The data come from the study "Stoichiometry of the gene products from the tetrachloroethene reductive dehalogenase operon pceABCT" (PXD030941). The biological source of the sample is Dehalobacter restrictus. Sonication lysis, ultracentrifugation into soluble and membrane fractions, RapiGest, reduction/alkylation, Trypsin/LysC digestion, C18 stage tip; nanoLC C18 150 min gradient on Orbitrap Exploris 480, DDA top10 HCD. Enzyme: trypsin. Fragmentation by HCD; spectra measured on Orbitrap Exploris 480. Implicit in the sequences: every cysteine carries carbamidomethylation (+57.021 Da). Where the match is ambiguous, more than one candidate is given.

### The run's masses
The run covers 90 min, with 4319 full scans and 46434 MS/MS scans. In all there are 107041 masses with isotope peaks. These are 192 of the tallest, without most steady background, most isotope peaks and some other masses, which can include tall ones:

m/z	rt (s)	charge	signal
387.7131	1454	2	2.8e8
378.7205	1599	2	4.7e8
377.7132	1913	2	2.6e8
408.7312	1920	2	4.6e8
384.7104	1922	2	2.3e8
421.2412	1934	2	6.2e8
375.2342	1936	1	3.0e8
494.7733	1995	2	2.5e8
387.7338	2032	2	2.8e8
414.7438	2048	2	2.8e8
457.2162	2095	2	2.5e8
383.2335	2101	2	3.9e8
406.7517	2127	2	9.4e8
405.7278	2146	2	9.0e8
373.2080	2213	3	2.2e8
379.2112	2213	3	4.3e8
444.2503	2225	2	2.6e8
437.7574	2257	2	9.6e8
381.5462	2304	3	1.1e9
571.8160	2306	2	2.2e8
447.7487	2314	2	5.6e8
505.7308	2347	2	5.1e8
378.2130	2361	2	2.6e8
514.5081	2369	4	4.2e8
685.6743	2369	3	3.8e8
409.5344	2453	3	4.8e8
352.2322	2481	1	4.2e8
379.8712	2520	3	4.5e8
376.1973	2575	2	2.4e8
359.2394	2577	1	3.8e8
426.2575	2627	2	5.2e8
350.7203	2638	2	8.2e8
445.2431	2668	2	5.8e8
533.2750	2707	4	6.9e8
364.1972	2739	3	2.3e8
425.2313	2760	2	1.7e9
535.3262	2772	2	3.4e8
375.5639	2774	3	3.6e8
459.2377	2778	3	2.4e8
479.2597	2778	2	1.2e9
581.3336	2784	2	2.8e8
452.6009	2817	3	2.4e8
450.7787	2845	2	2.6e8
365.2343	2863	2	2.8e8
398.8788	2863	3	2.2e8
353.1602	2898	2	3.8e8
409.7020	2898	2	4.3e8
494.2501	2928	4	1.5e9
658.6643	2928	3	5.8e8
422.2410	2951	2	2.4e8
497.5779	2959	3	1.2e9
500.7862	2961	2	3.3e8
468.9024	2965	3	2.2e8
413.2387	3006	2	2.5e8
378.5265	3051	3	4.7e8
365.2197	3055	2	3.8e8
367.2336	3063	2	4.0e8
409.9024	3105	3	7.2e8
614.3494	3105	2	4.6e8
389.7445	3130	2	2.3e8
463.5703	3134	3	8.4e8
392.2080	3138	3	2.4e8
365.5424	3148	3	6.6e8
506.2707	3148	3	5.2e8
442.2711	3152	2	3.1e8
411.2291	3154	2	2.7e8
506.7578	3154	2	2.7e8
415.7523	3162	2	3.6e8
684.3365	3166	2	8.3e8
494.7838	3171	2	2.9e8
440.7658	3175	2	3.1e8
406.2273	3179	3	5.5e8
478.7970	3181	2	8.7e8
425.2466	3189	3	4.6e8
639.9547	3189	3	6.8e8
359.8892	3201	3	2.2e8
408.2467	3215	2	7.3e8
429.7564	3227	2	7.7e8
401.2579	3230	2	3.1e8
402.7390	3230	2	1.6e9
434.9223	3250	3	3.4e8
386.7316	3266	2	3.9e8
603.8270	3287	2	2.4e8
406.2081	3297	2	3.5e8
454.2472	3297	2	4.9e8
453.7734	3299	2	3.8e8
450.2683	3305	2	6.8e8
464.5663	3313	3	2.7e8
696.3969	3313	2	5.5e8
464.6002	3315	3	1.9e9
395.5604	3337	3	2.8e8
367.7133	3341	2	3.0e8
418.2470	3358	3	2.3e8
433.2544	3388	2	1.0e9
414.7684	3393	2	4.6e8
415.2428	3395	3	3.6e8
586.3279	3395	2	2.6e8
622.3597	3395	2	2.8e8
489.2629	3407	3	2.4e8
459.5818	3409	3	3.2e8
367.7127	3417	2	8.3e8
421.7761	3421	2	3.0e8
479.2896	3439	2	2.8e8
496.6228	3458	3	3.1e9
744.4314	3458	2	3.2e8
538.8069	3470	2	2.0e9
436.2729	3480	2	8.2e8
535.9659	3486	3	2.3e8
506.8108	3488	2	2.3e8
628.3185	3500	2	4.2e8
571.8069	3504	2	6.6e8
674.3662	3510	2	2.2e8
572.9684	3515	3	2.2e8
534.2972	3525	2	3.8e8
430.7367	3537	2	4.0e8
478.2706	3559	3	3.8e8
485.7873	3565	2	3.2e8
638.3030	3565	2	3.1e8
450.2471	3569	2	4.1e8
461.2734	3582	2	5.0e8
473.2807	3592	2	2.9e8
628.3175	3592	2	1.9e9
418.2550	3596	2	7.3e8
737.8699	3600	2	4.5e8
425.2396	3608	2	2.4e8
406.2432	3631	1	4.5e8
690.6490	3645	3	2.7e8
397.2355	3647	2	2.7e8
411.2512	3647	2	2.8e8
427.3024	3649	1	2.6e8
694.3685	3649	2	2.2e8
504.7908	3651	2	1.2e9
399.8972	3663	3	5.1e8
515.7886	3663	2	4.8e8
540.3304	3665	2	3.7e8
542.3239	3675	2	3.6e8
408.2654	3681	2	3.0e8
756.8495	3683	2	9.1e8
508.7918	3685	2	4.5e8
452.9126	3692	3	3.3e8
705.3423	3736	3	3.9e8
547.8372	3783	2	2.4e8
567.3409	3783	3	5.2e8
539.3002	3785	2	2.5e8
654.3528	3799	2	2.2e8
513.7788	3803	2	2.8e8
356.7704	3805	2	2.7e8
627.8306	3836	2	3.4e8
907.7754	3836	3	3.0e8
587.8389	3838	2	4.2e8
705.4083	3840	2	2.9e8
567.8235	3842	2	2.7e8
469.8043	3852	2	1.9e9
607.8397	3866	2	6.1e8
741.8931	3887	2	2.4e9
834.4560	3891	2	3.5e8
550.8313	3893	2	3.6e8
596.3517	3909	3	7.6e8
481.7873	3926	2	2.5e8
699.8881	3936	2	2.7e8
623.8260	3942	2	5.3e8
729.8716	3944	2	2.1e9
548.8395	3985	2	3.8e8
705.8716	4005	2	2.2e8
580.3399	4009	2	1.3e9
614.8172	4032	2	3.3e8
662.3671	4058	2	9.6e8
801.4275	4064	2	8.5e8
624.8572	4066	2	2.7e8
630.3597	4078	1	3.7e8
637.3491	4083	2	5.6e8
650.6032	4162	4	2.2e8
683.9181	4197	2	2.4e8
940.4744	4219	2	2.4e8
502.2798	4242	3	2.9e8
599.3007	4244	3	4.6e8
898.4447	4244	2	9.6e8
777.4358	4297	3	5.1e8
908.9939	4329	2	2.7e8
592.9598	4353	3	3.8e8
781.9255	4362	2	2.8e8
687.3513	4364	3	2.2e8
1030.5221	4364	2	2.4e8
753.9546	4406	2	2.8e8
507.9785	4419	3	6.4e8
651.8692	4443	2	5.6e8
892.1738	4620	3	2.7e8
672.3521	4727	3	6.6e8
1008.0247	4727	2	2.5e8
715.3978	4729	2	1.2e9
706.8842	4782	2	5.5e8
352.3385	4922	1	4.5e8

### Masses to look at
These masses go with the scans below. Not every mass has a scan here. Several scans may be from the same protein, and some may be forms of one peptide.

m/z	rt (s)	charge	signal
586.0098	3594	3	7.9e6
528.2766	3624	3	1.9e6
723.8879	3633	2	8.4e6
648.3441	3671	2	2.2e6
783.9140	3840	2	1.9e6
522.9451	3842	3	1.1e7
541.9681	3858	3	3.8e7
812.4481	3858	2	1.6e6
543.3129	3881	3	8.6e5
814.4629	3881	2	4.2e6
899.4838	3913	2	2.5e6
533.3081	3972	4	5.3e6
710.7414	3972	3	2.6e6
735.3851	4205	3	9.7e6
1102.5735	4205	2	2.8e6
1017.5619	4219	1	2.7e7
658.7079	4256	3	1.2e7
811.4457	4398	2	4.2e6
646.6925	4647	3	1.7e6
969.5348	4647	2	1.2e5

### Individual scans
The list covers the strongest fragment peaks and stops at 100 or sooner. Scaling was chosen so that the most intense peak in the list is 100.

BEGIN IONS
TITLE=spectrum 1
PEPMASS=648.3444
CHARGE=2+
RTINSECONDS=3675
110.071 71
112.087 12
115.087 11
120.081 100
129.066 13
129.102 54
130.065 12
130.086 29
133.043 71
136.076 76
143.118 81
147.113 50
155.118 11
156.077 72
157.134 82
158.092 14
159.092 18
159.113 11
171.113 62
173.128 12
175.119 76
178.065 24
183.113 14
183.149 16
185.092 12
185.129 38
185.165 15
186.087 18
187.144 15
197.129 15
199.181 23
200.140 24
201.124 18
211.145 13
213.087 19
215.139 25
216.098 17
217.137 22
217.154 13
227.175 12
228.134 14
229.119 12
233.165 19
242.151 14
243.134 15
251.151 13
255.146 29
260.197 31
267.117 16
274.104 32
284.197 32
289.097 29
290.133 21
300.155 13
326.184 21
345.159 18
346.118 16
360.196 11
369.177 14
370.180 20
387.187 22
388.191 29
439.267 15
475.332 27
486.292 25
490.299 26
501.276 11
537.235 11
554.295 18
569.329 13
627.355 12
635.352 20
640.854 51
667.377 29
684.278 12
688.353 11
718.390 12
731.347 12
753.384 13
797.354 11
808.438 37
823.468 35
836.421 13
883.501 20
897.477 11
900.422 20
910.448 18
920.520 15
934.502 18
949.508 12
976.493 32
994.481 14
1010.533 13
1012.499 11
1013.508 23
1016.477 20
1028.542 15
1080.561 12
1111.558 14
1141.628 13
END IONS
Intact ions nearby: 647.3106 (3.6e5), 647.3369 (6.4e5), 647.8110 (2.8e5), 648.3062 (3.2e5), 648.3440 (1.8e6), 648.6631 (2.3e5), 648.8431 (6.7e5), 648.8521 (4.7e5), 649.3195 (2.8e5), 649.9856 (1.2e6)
Sequence: ALCQGVIDIAVH
Confidence: 0.99
Other contenders: -
From: Porphobilinogen deaminase (hemC, A0A857DMG3)
Peak annotations: y1 156.08 | y2 255.15 | y3 326.18 | y4 439.27 | y5 554.30 | y6 667.38 | y8 823.47 | y10 1111.56 | b2 185.13 | b3 345.16 | y9-NH3 934.50 | a2 157.13 | immonium H 110.07 | immonium C(cam) 133.04

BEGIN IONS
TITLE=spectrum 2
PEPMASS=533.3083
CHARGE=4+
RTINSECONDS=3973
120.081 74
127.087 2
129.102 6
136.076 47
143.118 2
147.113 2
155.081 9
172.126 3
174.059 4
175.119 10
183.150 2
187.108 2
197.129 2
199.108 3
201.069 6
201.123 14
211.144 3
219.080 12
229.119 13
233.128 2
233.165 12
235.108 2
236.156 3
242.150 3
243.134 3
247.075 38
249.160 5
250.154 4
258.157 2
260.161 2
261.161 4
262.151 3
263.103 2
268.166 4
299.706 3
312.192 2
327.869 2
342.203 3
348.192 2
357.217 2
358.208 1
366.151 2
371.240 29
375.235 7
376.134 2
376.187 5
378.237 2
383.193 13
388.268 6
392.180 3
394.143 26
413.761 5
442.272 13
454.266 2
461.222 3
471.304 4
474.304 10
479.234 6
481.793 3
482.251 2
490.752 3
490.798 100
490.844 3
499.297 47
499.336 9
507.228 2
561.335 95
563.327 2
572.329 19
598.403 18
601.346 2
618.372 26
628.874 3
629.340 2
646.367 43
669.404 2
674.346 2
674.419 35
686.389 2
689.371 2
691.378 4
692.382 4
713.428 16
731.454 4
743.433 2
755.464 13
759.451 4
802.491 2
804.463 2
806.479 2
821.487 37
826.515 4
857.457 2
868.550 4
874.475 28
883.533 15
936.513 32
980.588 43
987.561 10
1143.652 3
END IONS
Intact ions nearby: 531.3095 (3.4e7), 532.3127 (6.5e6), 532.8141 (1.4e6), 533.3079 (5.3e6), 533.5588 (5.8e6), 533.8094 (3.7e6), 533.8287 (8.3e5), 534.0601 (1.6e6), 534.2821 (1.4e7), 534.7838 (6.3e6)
Sequence: RTIQFLDLYPGLDVKPVR
Confidence: 0.99
Other contenders: -
From: Porphobilinogen deaminase (hemC, A0A857DMG3)
Peak annotations: y1 175.12 | y4 499.34 | y5 598.40 | y5++ 299.71 | y6 713.43 | y6++ 357.22 | y7 826.52 | y7++ 413.76 | y8 883.53 | y8++ 442.27 | y9 980.59 | y9++ 490.80 | y10 1143.65 | y10++ 572.33 | y11++ 628.87 | y12++ 686.39 | b2 258.16 | b3 371.24 | b4 499.30 | b4++ 250.15 | b5 646.37 | b6 759.45 | b7 874.48 | b8 987.56 | y9-H2O++ 481.79 | y10-H2O++ 563.33 | b5-NH3 629.34 | b7-NH3 857.46 | a4 471.30 | a5 618.37 | a6 731.45 | internal PG-CO 127.09 | internal PG 155.08 | internal PV 197.13 | internal LD-CO 201.12 | internal LD 229.12 | internal FL-CO 233.17 | internal IQ 242.15 | internal FL 261.16 | internal PGL 268.17 | internal LDL 342.20 | internal FLD 376.19 | internal PGLD 383.19 | internal DLY 392.18 | immonium F 120.08 | immonium Y 136.08
Probable co-eluting peptide: MDFISVISR [z=2] - b2 247.08 | y2 262.15 | y3 375.24 | b3 394.14 | y4 474.30 | b4 507.23 | y5 561.34 | y6 674.42 | y7 821.49 | y8 936.51

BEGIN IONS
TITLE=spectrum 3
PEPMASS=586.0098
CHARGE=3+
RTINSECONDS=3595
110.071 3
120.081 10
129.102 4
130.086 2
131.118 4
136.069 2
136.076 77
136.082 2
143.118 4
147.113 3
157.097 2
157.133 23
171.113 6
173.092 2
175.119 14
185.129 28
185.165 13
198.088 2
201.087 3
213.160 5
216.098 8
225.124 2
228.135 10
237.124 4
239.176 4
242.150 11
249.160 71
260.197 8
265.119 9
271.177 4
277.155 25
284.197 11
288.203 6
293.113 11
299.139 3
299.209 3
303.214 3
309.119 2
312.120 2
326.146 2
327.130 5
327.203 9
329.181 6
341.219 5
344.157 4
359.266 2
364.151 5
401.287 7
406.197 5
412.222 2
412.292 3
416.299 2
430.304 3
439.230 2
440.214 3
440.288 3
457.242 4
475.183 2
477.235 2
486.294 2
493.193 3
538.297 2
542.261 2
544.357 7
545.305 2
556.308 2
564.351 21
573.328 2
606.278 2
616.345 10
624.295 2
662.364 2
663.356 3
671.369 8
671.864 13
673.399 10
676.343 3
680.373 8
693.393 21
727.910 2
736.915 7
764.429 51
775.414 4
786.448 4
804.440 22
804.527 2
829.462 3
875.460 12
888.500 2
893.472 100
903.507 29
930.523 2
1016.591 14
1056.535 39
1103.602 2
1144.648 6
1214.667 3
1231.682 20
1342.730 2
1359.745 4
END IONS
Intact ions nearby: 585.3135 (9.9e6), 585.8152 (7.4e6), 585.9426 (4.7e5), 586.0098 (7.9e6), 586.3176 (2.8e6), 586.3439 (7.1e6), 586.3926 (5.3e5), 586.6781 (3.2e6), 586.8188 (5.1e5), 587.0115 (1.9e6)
Sequence: LAVIQSQIVMEQIRK
Confidence: 0.99
Other contenders: -
From: Porphobilinogen deaminase (hemC, A0A857DMG3)
Peak annotations: y1 147.11 | y2 303.21 | y3 416.30 | y4 544.36 | y5 673.40 | y6 804.44 | y7 903.51 | y8 1016.59 | y9 1144.65 | y10 1231.68 | y10++ 616.35 | y11 1359.75 | y11++ 680.37 | y12++ 736.92 | y13++ 786.45 | b2 185.13 | b3 284.20 | y1-H2O 129.10 | y1-NH3 130.09 | y10-NH3 1214.67 | y11-H2O++ 671.37 | y11-NH3++ 671.86 | y12-H2O++ 727.91 | a2 157.13 | internal QSQ-H2O 326.15 | internal IQS 329.18 | internal VIQ 341.22 | internal QSQ 344.16 | internal IQSQ 457.24

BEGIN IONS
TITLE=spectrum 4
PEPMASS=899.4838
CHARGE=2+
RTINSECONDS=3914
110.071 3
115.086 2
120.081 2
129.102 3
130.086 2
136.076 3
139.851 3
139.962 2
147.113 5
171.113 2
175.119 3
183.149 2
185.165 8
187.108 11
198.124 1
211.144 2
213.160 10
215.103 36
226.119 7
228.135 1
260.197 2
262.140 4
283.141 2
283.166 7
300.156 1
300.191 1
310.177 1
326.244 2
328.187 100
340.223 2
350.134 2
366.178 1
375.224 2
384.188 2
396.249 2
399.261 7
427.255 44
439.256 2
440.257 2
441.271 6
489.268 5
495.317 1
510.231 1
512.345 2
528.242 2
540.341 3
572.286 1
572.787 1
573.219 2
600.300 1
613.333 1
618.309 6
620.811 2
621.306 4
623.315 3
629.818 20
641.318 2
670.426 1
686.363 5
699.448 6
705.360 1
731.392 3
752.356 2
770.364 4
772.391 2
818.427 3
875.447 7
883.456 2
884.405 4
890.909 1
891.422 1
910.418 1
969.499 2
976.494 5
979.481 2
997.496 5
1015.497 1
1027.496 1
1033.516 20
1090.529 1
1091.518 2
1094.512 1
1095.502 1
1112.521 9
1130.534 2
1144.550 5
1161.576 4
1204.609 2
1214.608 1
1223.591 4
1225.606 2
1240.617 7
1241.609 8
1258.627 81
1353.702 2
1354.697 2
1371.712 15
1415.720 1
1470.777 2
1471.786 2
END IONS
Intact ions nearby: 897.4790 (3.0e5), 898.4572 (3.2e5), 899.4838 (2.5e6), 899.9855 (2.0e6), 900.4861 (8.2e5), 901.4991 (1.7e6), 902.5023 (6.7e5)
Sequence: DVLVLPQGTGSIENLDK
Confidence: 0.99
Other contenders: -
From: Porphobilinogen deaminase (hemC, A0A857DMG3)
Peak annotations: y1 147.11 | y2 262.14 | y3 375.22 | y4 489.27 | y5 618.31 | y6 731.39 | y7 818.43 | y8 875.45 | y9 976.49 | y10 1033.52 | y11 1161.58 | y12 1258.63 | y12++ 629.82 | y13 1371.71 | y13++ 686.36 | y14 1470.78 | b2 215.10 | b3 328.19 | b4 427.26 | b5 540.34 | y1-H2O 129.10 | y1-NH3 130.09 | y5-H2O 600.30 | y10-H2O 1015.50 | y11-NH3 1144.55 | y11-H2O++ 572.29 | y12-H2O 1240.62 | y12-NH3 1241.61 | y12-H2O++ 620.81 | y12-NH3++ 621.31 | y13-H2O 1353.70 | y13-NH3 1354.70 | b3-H2O 310.18 | a2 187.11 | a3 300.19 | a4 399.26 | a5 512.35 | internal LP-CO 183.15 | internal VL-CO 185.17 | internal PQ-CO 198.12 | internal LP 211.14 | internal VL 213.16 | internal PQ 226.12 | internal NL 228.14 | internal PQG 283.14 | internal LVL 326.24 | internal PQGT 384.19 | internal PQGTGS 528.24 | y11-H2O++ 13C 572.79 | y14 13C 1471.79

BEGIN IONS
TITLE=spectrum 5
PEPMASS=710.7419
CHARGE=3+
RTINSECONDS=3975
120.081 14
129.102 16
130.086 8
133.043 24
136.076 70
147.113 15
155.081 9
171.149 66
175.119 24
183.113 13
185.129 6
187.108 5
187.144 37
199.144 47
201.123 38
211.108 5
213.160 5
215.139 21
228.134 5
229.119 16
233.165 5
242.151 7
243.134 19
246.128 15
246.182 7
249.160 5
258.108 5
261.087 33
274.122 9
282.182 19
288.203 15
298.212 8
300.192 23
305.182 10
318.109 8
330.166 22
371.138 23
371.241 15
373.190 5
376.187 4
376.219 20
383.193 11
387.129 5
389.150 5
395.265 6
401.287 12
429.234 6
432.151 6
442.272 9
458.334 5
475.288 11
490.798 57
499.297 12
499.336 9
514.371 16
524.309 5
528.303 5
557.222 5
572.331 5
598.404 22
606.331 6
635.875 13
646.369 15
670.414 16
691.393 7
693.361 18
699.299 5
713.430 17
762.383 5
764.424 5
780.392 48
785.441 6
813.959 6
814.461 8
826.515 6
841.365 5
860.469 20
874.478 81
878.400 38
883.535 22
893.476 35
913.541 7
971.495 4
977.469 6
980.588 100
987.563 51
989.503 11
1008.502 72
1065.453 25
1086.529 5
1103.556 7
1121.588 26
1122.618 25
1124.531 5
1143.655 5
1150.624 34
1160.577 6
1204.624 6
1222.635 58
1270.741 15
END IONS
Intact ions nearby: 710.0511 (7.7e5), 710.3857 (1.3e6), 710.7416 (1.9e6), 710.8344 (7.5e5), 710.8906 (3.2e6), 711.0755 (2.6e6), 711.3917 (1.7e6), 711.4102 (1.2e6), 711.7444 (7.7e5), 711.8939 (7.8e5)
Same neutral mass as scan 2, in a different charge state and at about the same time. Shared peaks include scan 2's y6, y7, y8, y8++, y9, y9++, y10 and y10++.
Sequence: RTIQFLDLYPGLDVKPVR
Confidence: 0.99
Other contenders: -
From: Porphobilinogen deaminase (hemC, A0A857DMG3)
Peak annotations: y1 175.12 | y4 499.34 | y5 598.40 | y6 713.43 | y7 826.52 | y8 883.54 | y8++ 442.27 | y9 980.59 | y9++ 490.80 | y10 1143.66 | y10++ 572.33 | b3 371.24 | b4 499.30 | b5 646.37 | b7 874.48 | b8 987.56 | b9 1150.62 | b7-NH3++ 429.23 | internal FLD 376.19 | internal PGLD 383.19 | immonium F 120.08 | immonium Y 136.08
Probable co-eluting peptide: EVCLVEQPFIKDPDVLVK [z=3] - y1 147.11 | b2 229.12 | y2 246.18 | b3 389.15 | y4 458.33 | y6 670.41 | y7 785.44 | y8 913.54 | y11 1270.74

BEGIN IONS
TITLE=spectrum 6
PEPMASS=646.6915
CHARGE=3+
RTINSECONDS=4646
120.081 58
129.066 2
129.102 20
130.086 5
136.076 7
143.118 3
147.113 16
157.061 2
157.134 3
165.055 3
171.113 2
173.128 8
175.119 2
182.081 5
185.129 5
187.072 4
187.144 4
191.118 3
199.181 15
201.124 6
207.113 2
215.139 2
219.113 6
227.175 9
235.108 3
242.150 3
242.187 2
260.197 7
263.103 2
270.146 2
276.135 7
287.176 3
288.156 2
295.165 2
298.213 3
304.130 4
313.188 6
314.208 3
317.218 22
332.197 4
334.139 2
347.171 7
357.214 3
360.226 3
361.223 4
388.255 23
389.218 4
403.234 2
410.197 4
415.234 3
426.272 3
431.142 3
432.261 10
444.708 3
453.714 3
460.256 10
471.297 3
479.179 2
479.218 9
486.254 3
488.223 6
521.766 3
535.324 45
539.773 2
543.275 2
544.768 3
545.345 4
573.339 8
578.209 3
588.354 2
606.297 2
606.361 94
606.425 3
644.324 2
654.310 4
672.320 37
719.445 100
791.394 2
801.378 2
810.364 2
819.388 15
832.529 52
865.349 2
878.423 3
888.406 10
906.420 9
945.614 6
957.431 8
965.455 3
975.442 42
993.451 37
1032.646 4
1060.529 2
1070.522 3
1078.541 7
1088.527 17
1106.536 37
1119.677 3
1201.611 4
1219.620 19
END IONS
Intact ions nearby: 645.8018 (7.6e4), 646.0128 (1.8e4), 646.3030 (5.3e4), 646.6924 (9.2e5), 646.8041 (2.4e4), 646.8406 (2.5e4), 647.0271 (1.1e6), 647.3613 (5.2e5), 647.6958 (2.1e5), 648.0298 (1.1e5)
Sequence: KLDEGEFSSLLLAFAGLK
Confidence: 0.99
Other contenders: -
From: Porphobilinogen deaminase (hemC, A0A857DMG3)
Peak annotations: y1 147.11 | y2 260.20 | y3 317.22 | y4 388.26 | y5 535.32 | y6 606.36 | y7 719.45 | y7++ 360.23 | y8 832.53 | y9 945.61 | y10 1032.65 | y11 1119.68 | b2 242.19 | b3 357.21 | b4 486.25 | b5 543.28 | b6 672.32 | b7 819.39 | b7++ 410.20 | b8 906.42 | b8++ 453.71 | b9 993.45 | b10 1106.54 | b11 1219.62 | y1-H2O 129.10 | y1-NH3 130.09 | b6-H2O 654.31 | b7-H2O 801.38 | b8-H2O 888.41 | b8-H2O++ 444.71 | b9-H2O 975.44 | b9-H2O++ 488.22 | b10-H2O 1088.53 | b10-H2O++ 544.77 | b11-H2O 1201.61 | a6 644.32 | a7 791.39 | a8 878.42 | a9 965.46 | a10 1078.54 | internal AG 129.07 | internal GL-CO 143.12 | internal LA-CO 157.13 | internal GL 171.11 | internal SL-CO 173.13 | internal LA 185.13 | internal EG 187.07 | internal AF-CO 191.12 | internal LL-CO 199.18 | internal SL 201.12 | internal FS-CO 207.11 | internal AF 219.11 | internal LL 227.18 | internal FS 235.11 | internal AGL 242.15 | internal SSL-H2O 270.15 | internal FAG 276.14 | internal SSL 288.16 | internal LLA 298.21 | internal SLL 314.21 | internal LAF 332.20 | internal GEF 334.14 | internal AFAG 347.17 | internal FAGL 389.22 | internal LAFA 403.23 | internal DEGE 431.14 | immonium F 120.08

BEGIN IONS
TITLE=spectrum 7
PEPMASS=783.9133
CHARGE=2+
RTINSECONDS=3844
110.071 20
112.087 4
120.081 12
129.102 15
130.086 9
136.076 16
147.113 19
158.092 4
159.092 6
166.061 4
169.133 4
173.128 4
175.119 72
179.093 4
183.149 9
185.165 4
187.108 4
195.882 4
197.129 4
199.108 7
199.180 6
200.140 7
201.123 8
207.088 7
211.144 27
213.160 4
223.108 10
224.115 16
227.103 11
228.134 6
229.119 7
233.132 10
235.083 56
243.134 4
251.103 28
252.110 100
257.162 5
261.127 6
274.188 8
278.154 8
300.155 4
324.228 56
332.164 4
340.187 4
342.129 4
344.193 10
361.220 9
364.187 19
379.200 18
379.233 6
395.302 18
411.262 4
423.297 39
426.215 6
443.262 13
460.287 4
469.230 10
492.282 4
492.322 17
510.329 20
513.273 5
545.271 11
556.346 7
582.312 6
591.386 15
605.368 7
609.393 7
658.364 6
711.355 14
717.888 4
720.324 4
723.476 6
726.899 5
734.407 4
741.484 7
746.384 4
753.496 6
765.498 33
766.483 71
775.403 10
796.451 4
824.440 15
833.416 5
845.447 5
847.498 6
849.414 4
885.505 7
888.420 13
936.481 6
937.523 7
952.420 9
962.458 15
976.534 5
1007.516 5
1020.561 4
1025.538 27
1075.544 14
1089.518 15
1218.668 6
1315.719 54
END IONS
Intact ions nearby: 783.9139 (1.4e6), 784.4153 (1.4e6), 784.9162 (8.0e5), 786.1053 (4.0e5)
Sequence: NHPELELELITMK
Confidence: 0.99
Other contenders: -
From: Porphobilinogen deaminase (hemC, A0A857DMG3)
Peak annotations: y1 147.11 | y2 278.15 | y3 379.20 | y4 492.28 | y5 605.37 | y6 734.41 | y7 847.50 | y8 976.53 | y10 1218.67 | y11 1315.72 | y11++ 658.36 | y12++ 726.90 | b2 252.11 | b6 720.32 | b7 833.42 | b8 962.46 | b9 1075.54 | y1-H2O 129.10 | y1-NH3 130.09 | y2-NH3 261.13 | y12-H2O++ 717.89 | b2-NH3 235.08 | a2 224.12 | precursor-NH3++ 775.40 | internal PEL 340.19 | internal PELE 469.23 | internal PELEL 582.31 | internal PELELE 711.36 | immonium H 110.07

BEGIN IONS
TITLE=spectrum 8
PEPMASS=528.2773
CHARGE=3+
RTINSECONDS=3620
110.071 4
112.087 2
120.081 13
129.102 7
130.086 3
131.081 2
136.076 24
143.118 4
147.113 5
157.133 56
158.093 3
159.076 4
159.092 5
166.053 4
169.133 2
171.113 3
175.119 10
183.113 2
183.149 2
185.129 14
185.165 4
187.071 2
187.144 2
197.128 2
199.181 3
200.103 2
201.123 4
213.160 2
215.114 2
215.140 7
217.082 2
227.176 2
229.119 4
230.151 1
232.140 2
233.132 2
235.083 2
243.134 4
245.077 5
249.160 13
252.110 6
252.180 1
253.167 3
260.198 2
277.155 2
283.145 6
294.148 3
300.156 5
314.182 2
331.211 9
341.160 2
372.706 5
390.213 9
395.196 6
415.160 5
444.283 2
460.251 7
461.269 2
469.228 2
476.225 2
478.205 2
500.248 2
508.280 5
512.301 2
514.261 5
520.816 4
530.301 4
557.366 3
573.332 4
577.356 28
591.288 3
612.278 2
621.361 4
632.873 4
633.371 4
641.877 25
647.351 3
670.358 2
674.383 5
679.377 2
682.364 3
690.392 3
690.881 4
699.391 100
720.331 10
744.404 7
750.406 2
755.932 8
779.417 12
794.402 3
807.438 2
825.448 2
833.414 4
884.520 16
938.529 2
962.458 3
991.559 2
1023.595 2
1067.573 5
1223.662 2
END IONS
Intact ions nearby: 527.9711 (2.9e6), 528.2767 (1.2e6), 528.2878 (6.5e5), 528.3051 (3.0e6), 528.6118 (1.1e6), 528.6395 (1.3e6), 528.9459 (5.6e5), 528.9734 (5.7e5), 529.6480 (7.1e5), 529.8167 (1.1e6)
Relative to scan 7, the neutral mass is about 16.00 Da heavier. Shared peaks include that scan's b2, b6, b7, b8 and y1. Shifted by that mass: scan 7's y2 to 294.15, y3 to 395.20, y4 to 508.28, y5 to 621.36, y6 to 750.41.
Sequence: NHPELELELITM(ox)K
Confidence: 0.90
Other contenders: -
From: Porphobilinogen deaminase (hemC, A0A857DMG3)
Peak annotations: y1 147.11 | y2 294.15 | y3 395.20 | y4 508.28 | y5 621.36 | y6 750.41 | b2 252.11 | b4 478.21 | b5 591.29 | b6 720.33 | b7 833.41 | b8 962.46 | y1-H2O 129.10 | y1-NH3 130.09 | y2-CH4SO 230.15 | y4-CH4SO 444.28 | y5-CH4SO 557.37 | b2-NH3 235.08 | immonium H 110.07
Probable co-eluting peptide: ALDEIRPITIEVGR [z=3] - y1 175.12 | b2 185.13 | y2 232.14 | b3 300.16 | y3 331.21 | y4 460.25 | y5 573.33 | y6 674.38 | y8 884.52

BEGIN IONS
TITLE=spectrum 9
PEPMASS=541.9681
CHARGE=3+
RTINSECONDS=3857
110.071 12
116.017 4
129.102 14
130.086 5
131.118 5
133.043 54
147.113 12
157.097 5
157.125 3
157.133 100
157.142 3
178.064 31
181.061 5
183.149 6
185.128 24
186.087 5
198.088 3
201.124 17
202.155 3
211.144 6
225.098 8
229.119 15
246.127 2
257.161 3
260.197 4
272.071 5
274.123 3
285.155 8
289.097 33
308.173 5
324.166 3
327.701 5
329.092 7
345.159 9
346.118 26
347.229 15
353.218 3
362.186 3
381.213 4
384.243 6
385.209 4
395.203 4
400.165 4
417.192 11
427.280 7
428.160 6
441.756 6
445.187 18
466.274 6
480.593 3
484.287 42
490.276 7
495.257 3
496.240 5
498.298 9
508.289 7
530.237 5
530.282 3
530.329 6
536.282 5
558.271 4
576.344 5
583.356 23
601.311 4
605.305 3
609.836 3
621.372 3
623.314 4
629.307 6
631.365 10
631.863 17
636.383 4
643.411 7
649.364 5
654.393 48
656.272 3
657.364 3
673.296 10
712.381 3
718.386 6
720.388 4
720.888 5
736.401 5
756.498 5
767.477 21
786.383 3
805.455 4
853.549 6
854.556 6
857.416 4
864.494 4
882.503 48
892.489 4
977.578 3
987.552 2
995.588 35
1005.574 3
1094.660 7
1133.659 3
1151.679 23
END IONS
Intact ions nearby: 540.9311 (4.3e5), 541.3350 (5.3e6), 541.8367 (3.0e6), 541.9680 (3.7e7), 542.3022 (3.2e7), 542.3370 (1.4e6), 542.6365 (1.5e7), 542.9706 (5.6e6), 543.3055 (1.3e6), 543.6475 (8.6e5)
Compared with scan 1, this peptide measures about 328.21 Da heavier. Shared peaks include that scan's b2 and b3. Moved by the same mass: that scan's y1 to 484.29 (y4 here), y2 to 583.36 (y5 here), y3 to 654.39 (y6 here), y4 to 767.48 (y7 here), y5 to 882.50 (y8 here).
Sequence: ALCQGVIDIAVHSLK
Confidence: 0.99
Other contenders: -
From: Porphobilinogen deaminase (hemC, A0A857DMG3)
Peak annotations: y1 147.11 | y2 260.20 | y3 347.23 | y4 484.29 | y5 583.36 | y6 654.39 | y6++ 327.70 | y7 767.48 | y7++ 384.24 | y8 882.50 | y8++ 441.76 | y9 995.59 | y9++ 498.30 | y10 1094.66 | y11 1151.68 | y11++ 576.34 | y13++ 720.39 | y13+++ 480.59 | b2 185.13 | b3 345.16 | b5 530.24 | b6 629.31 | b8 857.42 | y1-H2O 129.10 | y1-NH3 130.09 | y4-H2O 466.27 | y6-H2O 636.38 | y8-H2O 864.49 | y9-H2O 977.58 | y11-H2O 1133.66 | y12-H2O++ 631.37 | y12-NH3++ 631.86 | a2 157.13 | a6 601.31 | internal GV 157.10 | internal QG 186.09 | internal SL 201.12 | internal HS 225.10 | internal LC-CO 246.13 | internal LC 274.12 | internal QGV 285.16 | internal CQ 289.10 | internal AVH 308.17 | internal VHS 324.17 | internal CQG 346.12 | internal GVID 385.21 | internal AVHS 395.20 | internal CQGV 445.19 | immonium H 110.07 | immonium C(cam) 133.04 | y13++ 13C 720.89
Probable co-eluting peptide: VEPLIAALGAK [z=2] - b2 229.12 | y6 530.33 | y7 643.41 | y8 756.50 | y9 853.55

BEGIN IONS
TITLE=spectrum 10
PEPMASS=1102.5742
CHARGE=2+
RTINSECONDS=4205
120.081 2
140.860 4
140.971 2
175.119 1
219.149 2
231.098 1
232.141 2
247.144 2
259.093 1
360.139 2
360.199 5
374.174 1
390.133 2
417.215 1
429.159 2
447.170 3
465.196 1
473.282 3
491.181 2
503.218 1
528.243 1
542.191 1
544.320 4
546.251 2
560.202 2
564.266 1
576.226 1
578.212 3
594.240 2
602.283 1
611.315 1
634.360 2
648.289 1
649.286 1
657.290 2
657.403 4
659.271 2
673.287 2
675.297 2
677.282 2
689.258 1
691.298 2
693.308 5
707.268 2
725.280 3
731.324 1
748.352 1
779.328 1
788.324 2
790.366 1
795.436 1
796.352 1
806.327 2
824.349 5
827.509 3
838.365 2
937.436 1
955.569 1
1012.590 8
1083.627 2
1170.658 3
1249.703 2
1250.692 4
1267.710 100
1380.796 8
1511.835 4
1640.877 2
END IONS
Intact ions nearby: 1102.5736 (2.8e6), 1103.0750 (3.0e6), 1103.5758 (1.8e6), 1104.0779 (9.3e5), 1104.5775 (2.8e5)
Sequence: VFSTEEMIPSAGQGILAIQGR
Confidence: 0.99
Other contenders: -
From: Porphobilinogen deaminase (hemC, A0A857DMG3)
Peak annotations: y1 175.12 | y2 232.14 | y3 360.20 | y4 473.28 | y5 544.32 | y6 657.40 | y8 827.51 | y9 955.57 | y10 1012.59 | y11 1083.63 | y12 1170.66 | y13 1267.71 | y13++ 634.36 | y14 1380.80 | y15 1511.84 | y16 1640.88 | b2 247.14 | b5 564.27 | b6 693.31 | b7 824.35 | b8 937.44 | y13-H2O 1249.70 | y13-NH3 1250.69 | b4-H2O 417.22 | b5-H2O 546.25 | b6-H2O 675.30 | a2 219.15 | a7 796.35 | internal TE 231.10 | internal EE 259.09 | internal TEE 360.14 | internal EMI 374.17 | internal EEM 390.13 | internal STEE 447.17 | internal FSTE 465.20 | internal TEEM 491.18 | internal EEMI 503.22 | immonium F 120.08

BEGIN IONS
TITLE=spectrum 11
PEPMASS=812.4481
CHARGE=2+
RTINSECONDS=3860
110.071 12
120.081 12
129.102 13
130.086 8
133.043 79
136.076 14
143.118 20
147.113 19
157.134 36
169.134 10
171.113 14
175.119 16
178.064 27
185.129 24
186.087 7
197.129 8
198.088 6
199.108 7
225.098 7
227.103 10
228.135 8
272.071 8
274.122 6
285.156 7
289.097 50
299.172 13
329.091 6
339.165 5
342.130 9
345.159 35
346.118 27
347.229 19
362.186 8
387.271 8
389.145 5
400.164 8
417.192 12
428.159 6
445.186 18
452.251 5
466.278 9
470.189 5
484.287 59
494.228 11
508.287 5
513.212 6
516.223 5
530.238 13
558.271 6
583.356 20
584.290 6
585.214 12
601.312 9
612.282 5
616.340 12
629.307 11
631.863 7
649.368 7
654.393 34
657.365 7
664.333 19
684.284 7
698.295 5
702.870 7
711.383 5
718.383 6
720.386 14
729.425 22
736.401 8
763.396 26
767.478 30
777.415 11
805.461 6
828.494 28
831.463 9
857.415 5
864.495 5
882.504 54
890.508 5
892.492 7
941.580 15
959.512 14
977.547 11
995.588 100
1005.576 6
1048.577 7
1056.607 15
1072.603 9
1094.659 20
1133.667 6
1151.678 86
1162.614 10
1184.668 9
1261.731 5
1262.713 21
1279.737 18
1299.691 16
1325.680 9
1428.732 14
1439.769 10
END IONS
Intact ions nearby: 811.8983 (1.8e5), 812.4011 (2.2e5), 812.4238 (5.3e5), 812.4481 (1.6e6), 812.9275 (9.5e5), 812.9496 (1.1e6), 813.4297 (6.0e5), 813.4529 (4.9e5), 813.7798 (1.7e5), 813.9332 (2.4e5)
Same neutral mass as scan 9, in a different charge state and at about the same time. The peaks in common include scan 9's y5, y6, y7, y8, y9, y10, y11 and y13++.
Sequence: ALCQGVIDIAVHSLK
Confidence: 0.99
Other contenders: -
From: Porphobilinogen deaminase (hemC, A0A857DMG3)
Peak annotations: y1 147.11 | y3 347.23 | y4 484.29 | y5 583.36 | y6 654.39 | y7 767.48 | y8 882.50 | y9 995.59 | y10 1094.66 | y11 1151.68 | y12 1279.74 | y13 1439.77 | y13++ 720.39 | b2 185.13 | b3 345.16 | b5 530.24 | b6 629.31 | b8 857.42 | y1-H2O 129.10 | y1-NH3 130.09 | y4-H2O 466.28 | y8-H2O 864.50 | y11-H2O 1133.67 | y12-H2O 1261.73 | y12-NH3 1262.71 | y12-NH3++ 631.86 | y13-H2O++ 711.38 | b5-NH3 513.21 | b6-NH3 612.28 | a2 157.13 | a6 601.31 | internal AV-CO 143.12 | internal AV 171.11 | internal QG 186.09 | internal HS 225.10 | internal LC 274.12 | internal QGV 285.16 | internal CQ 289.10 | internal CQG 346.12 | internal CQGV 445.19 | immonium H 110.07 | immonium C(cam) 133.04

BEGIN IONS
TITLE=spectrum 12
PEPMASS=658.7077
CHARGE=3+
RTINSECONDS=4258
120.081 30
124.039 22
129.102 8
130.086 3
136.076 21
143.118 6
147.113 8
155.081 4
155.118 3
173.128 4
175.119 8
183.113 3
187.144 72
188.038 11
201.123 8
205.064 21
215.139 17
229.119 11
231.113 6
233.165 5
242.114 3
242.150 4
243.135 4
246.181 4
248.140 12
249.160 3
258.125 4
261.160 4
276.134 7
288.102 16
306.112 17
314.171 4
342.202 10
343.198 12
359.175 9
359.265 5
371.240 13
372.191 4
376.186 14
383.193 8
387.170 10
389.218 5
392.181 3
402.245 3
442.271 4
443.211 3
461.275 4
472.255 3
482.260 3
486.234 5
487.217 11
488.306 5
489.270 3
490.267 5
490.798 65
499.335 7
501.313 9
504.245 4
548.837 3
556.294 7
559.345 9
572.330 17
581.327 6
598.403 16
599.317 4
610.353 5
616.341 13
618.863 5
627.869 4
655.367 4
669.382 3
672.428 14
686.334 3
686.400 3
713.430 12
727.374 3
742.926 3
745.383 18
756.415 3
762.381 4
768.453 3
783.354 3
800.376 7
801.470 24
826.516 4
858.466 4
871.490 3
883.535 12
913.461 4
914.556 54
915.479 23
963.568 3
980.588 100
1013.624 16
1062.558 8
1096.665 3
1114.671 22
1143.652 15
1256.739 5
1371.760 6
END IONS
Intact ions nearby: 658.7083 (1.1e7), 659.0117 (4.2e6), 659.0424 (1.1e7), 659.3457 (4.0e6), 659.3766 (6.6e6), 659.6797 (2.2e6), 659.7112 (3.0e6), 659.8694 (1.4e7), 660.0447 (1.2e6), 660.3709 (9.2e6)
Against scan 5, this peptide measures about 156.10 Da lighter. Recurring here: that scan's y6, y7, y8, y8++, y9, y9++, y10 and y10++. Shifted by that mass: scan 5's b3 to 215.14 (b2 here), b4 to 343.20 (b3 here), b5 to 490.27 (b4 here).
Sequence: TIQFLDLYPGLDVKPVR
Confidence: 0.99
Other contenders: -
From: Porphobilinogen deaminase (hemC, A0A857DMG3)
Peak annotations: y1 175.12 | y3 371.24 | y4 499.34 | y5 598.40 | y6 713.43 | y7 826.52 | y8 883.54 | y8++ 442.27 | y9 980.59 | y9++ 490.80 | y10 1143.65 | y10++ 572.33 | y11 1256.74 | y12 1371.76 | y13++ 742.93 | b2 215.14 | b3 343.20 | b4 490.27 | y9-NH3 963.57 | y15-H2O++ 871.49 | b4-H2O 472.26 | a2 187.14 | internal PG 155.08 | internal LD-CO 201.12 | internal LD 229.12 | internal FL-CO 233.17 | internal IQ 242.15 | internal QF-CO 248.14 | internal FL 261.16 | internal QF 276.13 | internal LDL 342.20 | internal FLD 376.19 | internal PGLD 383.19 | internal IQF 389.22 | internal DLY 392.18 | internal PGLDV 482.26 | internal FLDL 489.27 | internal QFLD 504.25 | internal PGLDVK 610.35 | immonium F 120.08 | immonium Y 136.08
Probable co-eluting peptide: DKEEALNLFGLEDVNLR [z=3] - y3 402.25 | y4 501.31 | y5 616.34 | b6 686.33 | y6 745.38 | b7 800.38 | y7 858.47 | b8 913.46 | y9 1062.56

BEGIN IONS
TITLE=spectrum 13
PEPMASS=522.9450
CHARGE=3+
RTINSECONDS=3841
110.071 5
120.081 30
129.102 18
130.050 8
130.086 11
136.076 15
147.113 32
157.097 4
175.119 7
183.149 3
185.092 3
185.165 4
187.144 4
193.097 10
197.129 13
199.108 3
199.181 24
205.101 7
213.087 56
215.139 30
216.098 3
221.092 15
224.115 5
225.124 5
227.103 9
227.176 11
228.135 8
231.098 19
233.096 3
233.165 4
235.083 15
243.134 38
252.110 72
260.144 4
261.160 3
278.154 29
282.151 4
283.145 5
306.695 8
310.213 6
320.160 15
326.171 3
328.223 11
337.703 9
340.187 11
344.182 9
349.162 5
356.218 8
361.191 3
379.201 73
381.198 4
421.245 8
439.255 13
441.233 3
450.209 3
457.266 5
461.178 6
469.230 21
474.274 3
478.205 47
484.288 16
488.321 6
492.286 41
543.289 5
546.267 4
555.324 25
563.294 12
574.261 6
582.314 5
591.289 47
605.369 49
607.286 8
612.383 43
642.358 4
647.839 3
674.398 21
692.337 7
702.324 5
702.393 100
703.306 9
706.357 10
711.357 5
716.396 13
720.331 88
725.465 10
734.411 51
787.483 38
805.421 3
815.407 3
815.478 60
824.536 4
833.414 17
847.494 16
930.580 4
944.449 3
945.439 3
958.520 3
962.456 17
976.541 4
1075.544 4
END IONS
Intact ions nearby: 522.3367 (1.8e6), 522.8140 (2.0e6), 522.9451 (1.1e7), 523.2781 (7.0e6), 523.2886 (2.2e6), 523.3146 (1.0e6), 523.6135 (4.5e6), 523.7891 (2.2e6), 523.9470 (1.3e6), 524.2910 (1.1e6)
Same neutral mass as scan 7, in a different charge state and at about the same time. The peaks in common include scan 7's y1, y2, y3, y4, y5, y6, y7 and y8.
Sequence: NHPELELELITMK
Confidence: 0.99
Other contenders: -
From: Porphobilinogen deaminase (hemC, A0A857DMG3)
Peak annotations: y1 147.11 | y2 278.15 | y3 379.20 | y4 492.29 | y5 605.37 | y6 734.41 | y7 847.49 | y8 976.54 | b2 252.11 | b3 349.16 | b4 478.21 | b5 591.29 | b6 720.33 | b7 833.41 | b8 962.46 | b9 1075.54 | y1-H2O 129.10 | y1-NH3 130.09 | y2-H2O 260.14 | y3-H2O 361.19 | y4-H2O 474.27 | y6-H2O 716.40 | y8-H2O 958.52 | b2-NH3 235.08 | b4-NH3 461.18 | b5-NH3 574.26 | b6-H2O 702.32 | b6-NH3 703.31 | b7-H2O 815.41 | b8-H2O 944.45 | b8-NH3 945.44 | a2 224.12 | a4 450.21 | a5 563.29 | a6 692.34 | a7 805.42 | internal IT-CO 187.14 | internal IT-H2O 197.13 | internal PE-CO 199.11 | internal LI-CO 199.18 | internal TM-CO 205.10 | internal IT 215.14 | internal EL-H2O 225.12 | internal PE 227.10 | internal LI 227.18 | internal TM 233.10 | internal EL 243.13 | internal LIT-H2O 310.21 | internal LIT 328.22 | internal PEL 340.19 | internal LEL 356.22 | internal ELIT 457.27 | internal PELE 469.23 | internal PELEL 582.31 | internal PELELE 711.36 | immonium H 110.07

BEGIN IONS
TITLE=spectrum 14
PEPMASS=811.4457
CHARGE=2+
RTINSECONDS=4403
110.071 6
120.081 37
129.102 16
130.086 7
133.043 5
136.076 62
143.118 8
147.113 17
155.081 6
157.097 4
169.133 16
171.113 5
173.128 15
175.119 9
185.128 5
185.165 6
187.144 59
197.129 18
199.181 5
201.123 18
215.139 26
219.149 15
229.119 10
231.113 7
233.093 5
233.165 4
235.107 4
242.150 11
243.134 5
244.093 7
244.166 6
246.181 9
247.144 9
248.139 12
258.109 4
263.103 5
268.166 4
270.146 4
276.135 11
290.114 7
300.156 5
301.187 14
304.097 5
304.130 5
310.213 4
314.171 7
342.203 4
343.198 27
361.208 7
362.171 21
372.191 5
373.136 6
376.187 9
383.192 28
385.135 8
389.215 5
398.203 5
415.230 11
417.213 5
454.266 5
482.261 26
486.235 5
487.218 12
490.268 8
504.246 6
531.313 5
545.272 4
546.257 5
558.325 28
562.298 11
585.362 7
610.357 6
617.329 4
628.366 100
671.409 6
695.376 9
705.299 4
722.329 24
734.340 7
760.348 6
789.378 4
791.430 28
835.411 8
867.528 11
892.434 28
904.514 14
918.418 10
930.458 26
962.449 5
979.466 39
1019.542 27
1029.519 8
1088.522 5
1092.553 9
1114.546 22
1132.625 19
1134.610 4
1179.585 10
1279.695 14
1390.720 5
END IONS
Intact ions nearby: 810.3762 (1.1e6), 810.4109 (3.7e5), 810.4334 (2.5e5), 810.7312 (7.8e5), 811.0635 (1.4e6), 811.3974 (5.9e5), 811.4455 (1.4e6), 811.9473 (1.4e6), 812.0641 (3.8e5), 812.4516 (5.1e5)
Compared with scan 12, the neutral mass is about 352.22 Da lighter. Recurring here: that scan's b2, b3 and b4. Shifted by that mass: that scan's y4 to 147.11 (y1 here), y5 to 246.18 (y2 here), y6 to 361.21 (y3 here), y8 to 531.31 (y5 here), y9 to 628.37 (y6 here).
Sequence: TIQFLDLYPGLDVK
Confidence: 0.99
Other contenders: -
From: Porphobilinogen deaminase (hemC, A0A857DMG3)
Peak annotations: y1 147.11 | y2 246.18 | y3 361.21 | y5 531.31 | y6 628.37 | y7 791.43 | y8 904.51 | y9 1019.54 | y10 1132.63 | y11 1279.70 | b2 215.14 | b3 343.20 | b4 490.27 | y1-H2O 129.10 | y1-NH3 130.09 | y6-H2O 610.36 | y12-NH3 1390.72 | y12-H2O++ 695.38 | b2-H2O 197.13 | a2 187.14 | internal GL-CO 143.12 | internal PG 155.08 | internal GL 171.11 | internal LD-CO 201.12 | internal LD 229.12 | internal IQ 242.15 | internal QF-CO 248.14 | internal PGL 268.17 | internal QF 276.14 | internal LDL 342.20 | internal FLD 376.19 | internal PGLD 383.19 | internal PGLDV 482.26 | internal QFLD 504.25 | immonium F 120.08 | immonium Y 136.08

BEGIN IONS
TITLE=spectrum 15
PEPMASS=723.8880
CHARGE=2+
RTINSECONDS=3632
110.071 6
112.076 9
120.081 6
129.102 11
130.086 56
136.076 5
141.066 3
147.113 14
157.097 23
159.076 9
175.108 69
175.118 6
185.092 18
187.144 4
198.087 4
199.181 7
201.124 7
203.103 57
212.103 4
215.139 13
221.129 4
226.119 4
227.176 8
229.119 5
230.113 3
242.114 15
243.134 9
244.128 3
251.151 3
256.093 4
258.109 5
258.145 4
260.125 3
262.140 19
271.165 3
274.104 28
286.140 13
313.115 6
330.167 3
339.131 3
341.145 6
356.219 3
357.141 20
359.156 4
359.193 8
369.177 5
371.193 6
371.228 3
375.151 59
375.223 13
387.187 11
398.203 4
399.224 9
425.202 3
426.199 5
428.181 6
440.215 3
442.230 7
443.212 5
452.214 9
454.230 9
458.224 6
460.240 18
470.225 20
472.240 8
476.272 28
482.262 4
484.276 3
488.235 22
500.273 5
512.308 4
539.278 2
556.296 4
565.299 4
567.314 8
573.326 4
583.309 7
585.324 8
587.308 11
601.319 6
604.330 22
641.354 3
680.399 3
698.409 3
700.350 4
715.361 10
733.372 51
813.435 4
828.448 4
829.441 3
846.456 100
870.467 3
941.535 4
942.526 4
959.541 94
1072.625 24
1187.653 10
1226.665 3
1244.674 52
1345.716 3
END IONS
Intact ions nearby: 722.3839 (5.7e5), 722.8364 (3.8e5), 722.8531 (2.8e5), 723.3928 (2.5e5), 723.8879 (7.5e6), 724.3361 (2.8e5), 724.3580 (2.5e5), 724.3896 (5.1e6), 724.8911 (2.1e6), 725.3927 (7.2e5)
Sequence: TTGDIILEQTLDK
Confidence: 0.99
Other contenders: -
From: Porphobilinogen deaminase (hemC, A0A857DMG3)
Peak annotations: y1 147.11 | y2 262.14 | y3 375.22 | y4 476.27 | y5 604.33 | y6 733.37 | y7 846.46 | y8 959.54 | y9 1072.63 | y10 1187.65 | y11 1244.67 | y12 1345.72 | b2 203.10 | b3 260.13 | b4 375.15 | b5 488.24 | b6 601.32 | y1-H2O 129.10 | y1-NH3 130.09 | y2-H2O 244.13 | y5-NH3 587.31 | y7-H2O 828.45 | y8-H2O 941.54 | y10-H2O++ 585.32 | y11-H2O 1226.67 | b2-H2O 185.09 | b3-H2O 242.11 | b4-H2O 357.14 | b5-H2O 470.23 | b6-H2O 583.31 | a2 175.11 | a5 460.24 | a6 573.33 | internal TG-H2O 141.07 | internal TG 159.08 | internal TL-CO 187.14 | internal II-CO 199.18 | internal DI-CO 201.12 | internal QT-H2O 212.10 | internal TL 215.14 | internal II 227.18 | internal DI 229.12 | internal QT 230.11 | internal LE 243.13 | internal TGD-H2O 256.09 | internal EQ 258.11 | internal TGD 274.10 | internal GDI 286.14 | internal TLD 330.17 | internal EQT-H2O 341.15 | internal ILE 356.22 | internal EQT 359.16 | internal LEQ 371.19 | internal TGDI 387.19 | internal GDII 399.22 | internal QTLD 458.22 | internal LEQT 472.24 | internal ILEQ 484.28

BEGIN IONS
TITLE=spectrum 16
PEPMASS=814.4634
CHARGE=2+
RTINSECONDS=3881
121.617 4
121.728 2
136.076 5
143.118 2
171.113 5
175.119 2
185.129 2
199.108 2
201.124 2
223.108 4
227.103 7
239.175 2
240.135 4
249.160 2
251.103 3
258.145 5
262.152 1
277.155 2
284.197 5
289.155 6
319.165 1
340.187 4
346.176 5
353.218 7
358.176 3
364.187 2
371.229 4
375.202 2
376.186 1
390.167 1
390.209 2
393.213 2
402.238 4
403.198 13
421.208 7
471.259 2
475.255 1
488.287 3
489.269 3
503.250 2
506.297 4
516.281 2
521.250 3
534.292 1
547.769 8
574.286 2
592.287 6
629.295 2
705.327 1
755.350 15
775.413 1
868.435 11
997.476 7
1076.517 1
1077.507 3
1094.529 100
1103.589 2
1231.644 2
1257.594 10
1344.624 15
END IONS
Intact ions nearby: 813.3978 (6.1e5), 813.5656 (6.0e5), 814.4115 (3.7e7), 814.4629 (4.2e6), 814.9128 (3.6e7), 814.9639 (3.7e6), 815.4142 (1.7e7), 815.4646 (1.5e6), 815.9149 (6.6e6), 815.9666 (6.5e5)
Relative to scan 3, this peptide measures about 128.10 Da lighter. Recurring here: that scan's b2 and b3. Shifted by that mass: that scan's y2 to 175.12 (y1 here), y7 to 775.41 (y6 here), y10 to 1103.59 (y9 here), y11 to 1231.64 (y10 here).
Sequence: LAVIQSQIVMEQIR
Confidence: 0.90
Other contenders: -
From: Porphobilinogen deaminase (hemC, A0A857DMG3)
Peak annotations: y1 175.12 | y6 775.41 | y9 1103.59 | y10 1231.64 | b2 185.13 | b3 284.20
Probable co-eluting peptide: LGISYPEIYAMQSR [z=2] - b2 171.11 | y2 262.15 | b4 371.23 | y3 390.21 | y4 521.25 | b5 534.29 | y5 592.29 | y6 755.35 | y7 868.44 | y8 997.48 | y9 1094.53 | y10 1257.59 | y11 1344.62

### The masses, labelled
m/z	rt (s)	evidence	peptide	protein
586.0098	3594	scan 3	LAVIQSQIVMEQIRK	hemC
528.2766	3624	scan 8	NHPELELELITM(ox)K	hemC
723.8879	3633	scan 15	TTGDIILEQTLDK	hemC
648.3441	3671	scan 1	ALCQGVIDIAVH	hemC
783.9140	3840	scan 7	NHPELELELITMK	hemC
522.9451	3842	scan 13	NHPELELELITMK	hemC
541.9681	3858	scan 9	ALCQGVIDIAVHSLK	hemC
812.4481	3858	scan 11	ALCQGVIDIAVHSLK	hemC
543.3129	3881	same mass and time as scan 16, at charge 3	LAVIQSQIVMEQIR	hemC
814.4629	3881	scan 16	LAVIQSQIVMEQIR	hemC
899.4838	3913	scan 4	DVLVLPQGTGSIENLDK	hemC
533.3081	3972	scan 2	RTIQFLDLYPGLDVKPVR	hemC
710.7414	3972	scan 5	RTIQFLDLYPGLDVKPVR	hemC
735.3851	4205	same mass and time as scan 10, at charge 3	VFSTEEMIPSAGQGILAIQGR	hemC
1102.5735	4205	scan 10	VFSTEEMIPSAGQGILAIQGR	hemC
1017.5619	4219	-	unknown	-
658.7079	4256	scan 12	TIQFLDLYPGLDVKPVR	hemC
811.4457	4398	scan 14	TIQFLDLYPGLDVK	hemC
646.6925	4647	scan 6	KLDEGEFSSLLLAFAGLK	hemC
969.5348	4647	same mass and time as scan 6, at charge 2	KLDEGEFSSLLLAFAGLK	hemC

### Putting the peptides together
- Scans 1, 2, 3, 4, 5, 6, 7, 8, 9, 10, 11, 12, 13, 14, 15 and 16: 12 peptides of Porphobilinogen deaminase (hemC, A0A857DMG3). These scans cover residues 15-55, 69-83, 106-122, 133-150, 159-176 and 187-207 of its 298 residues.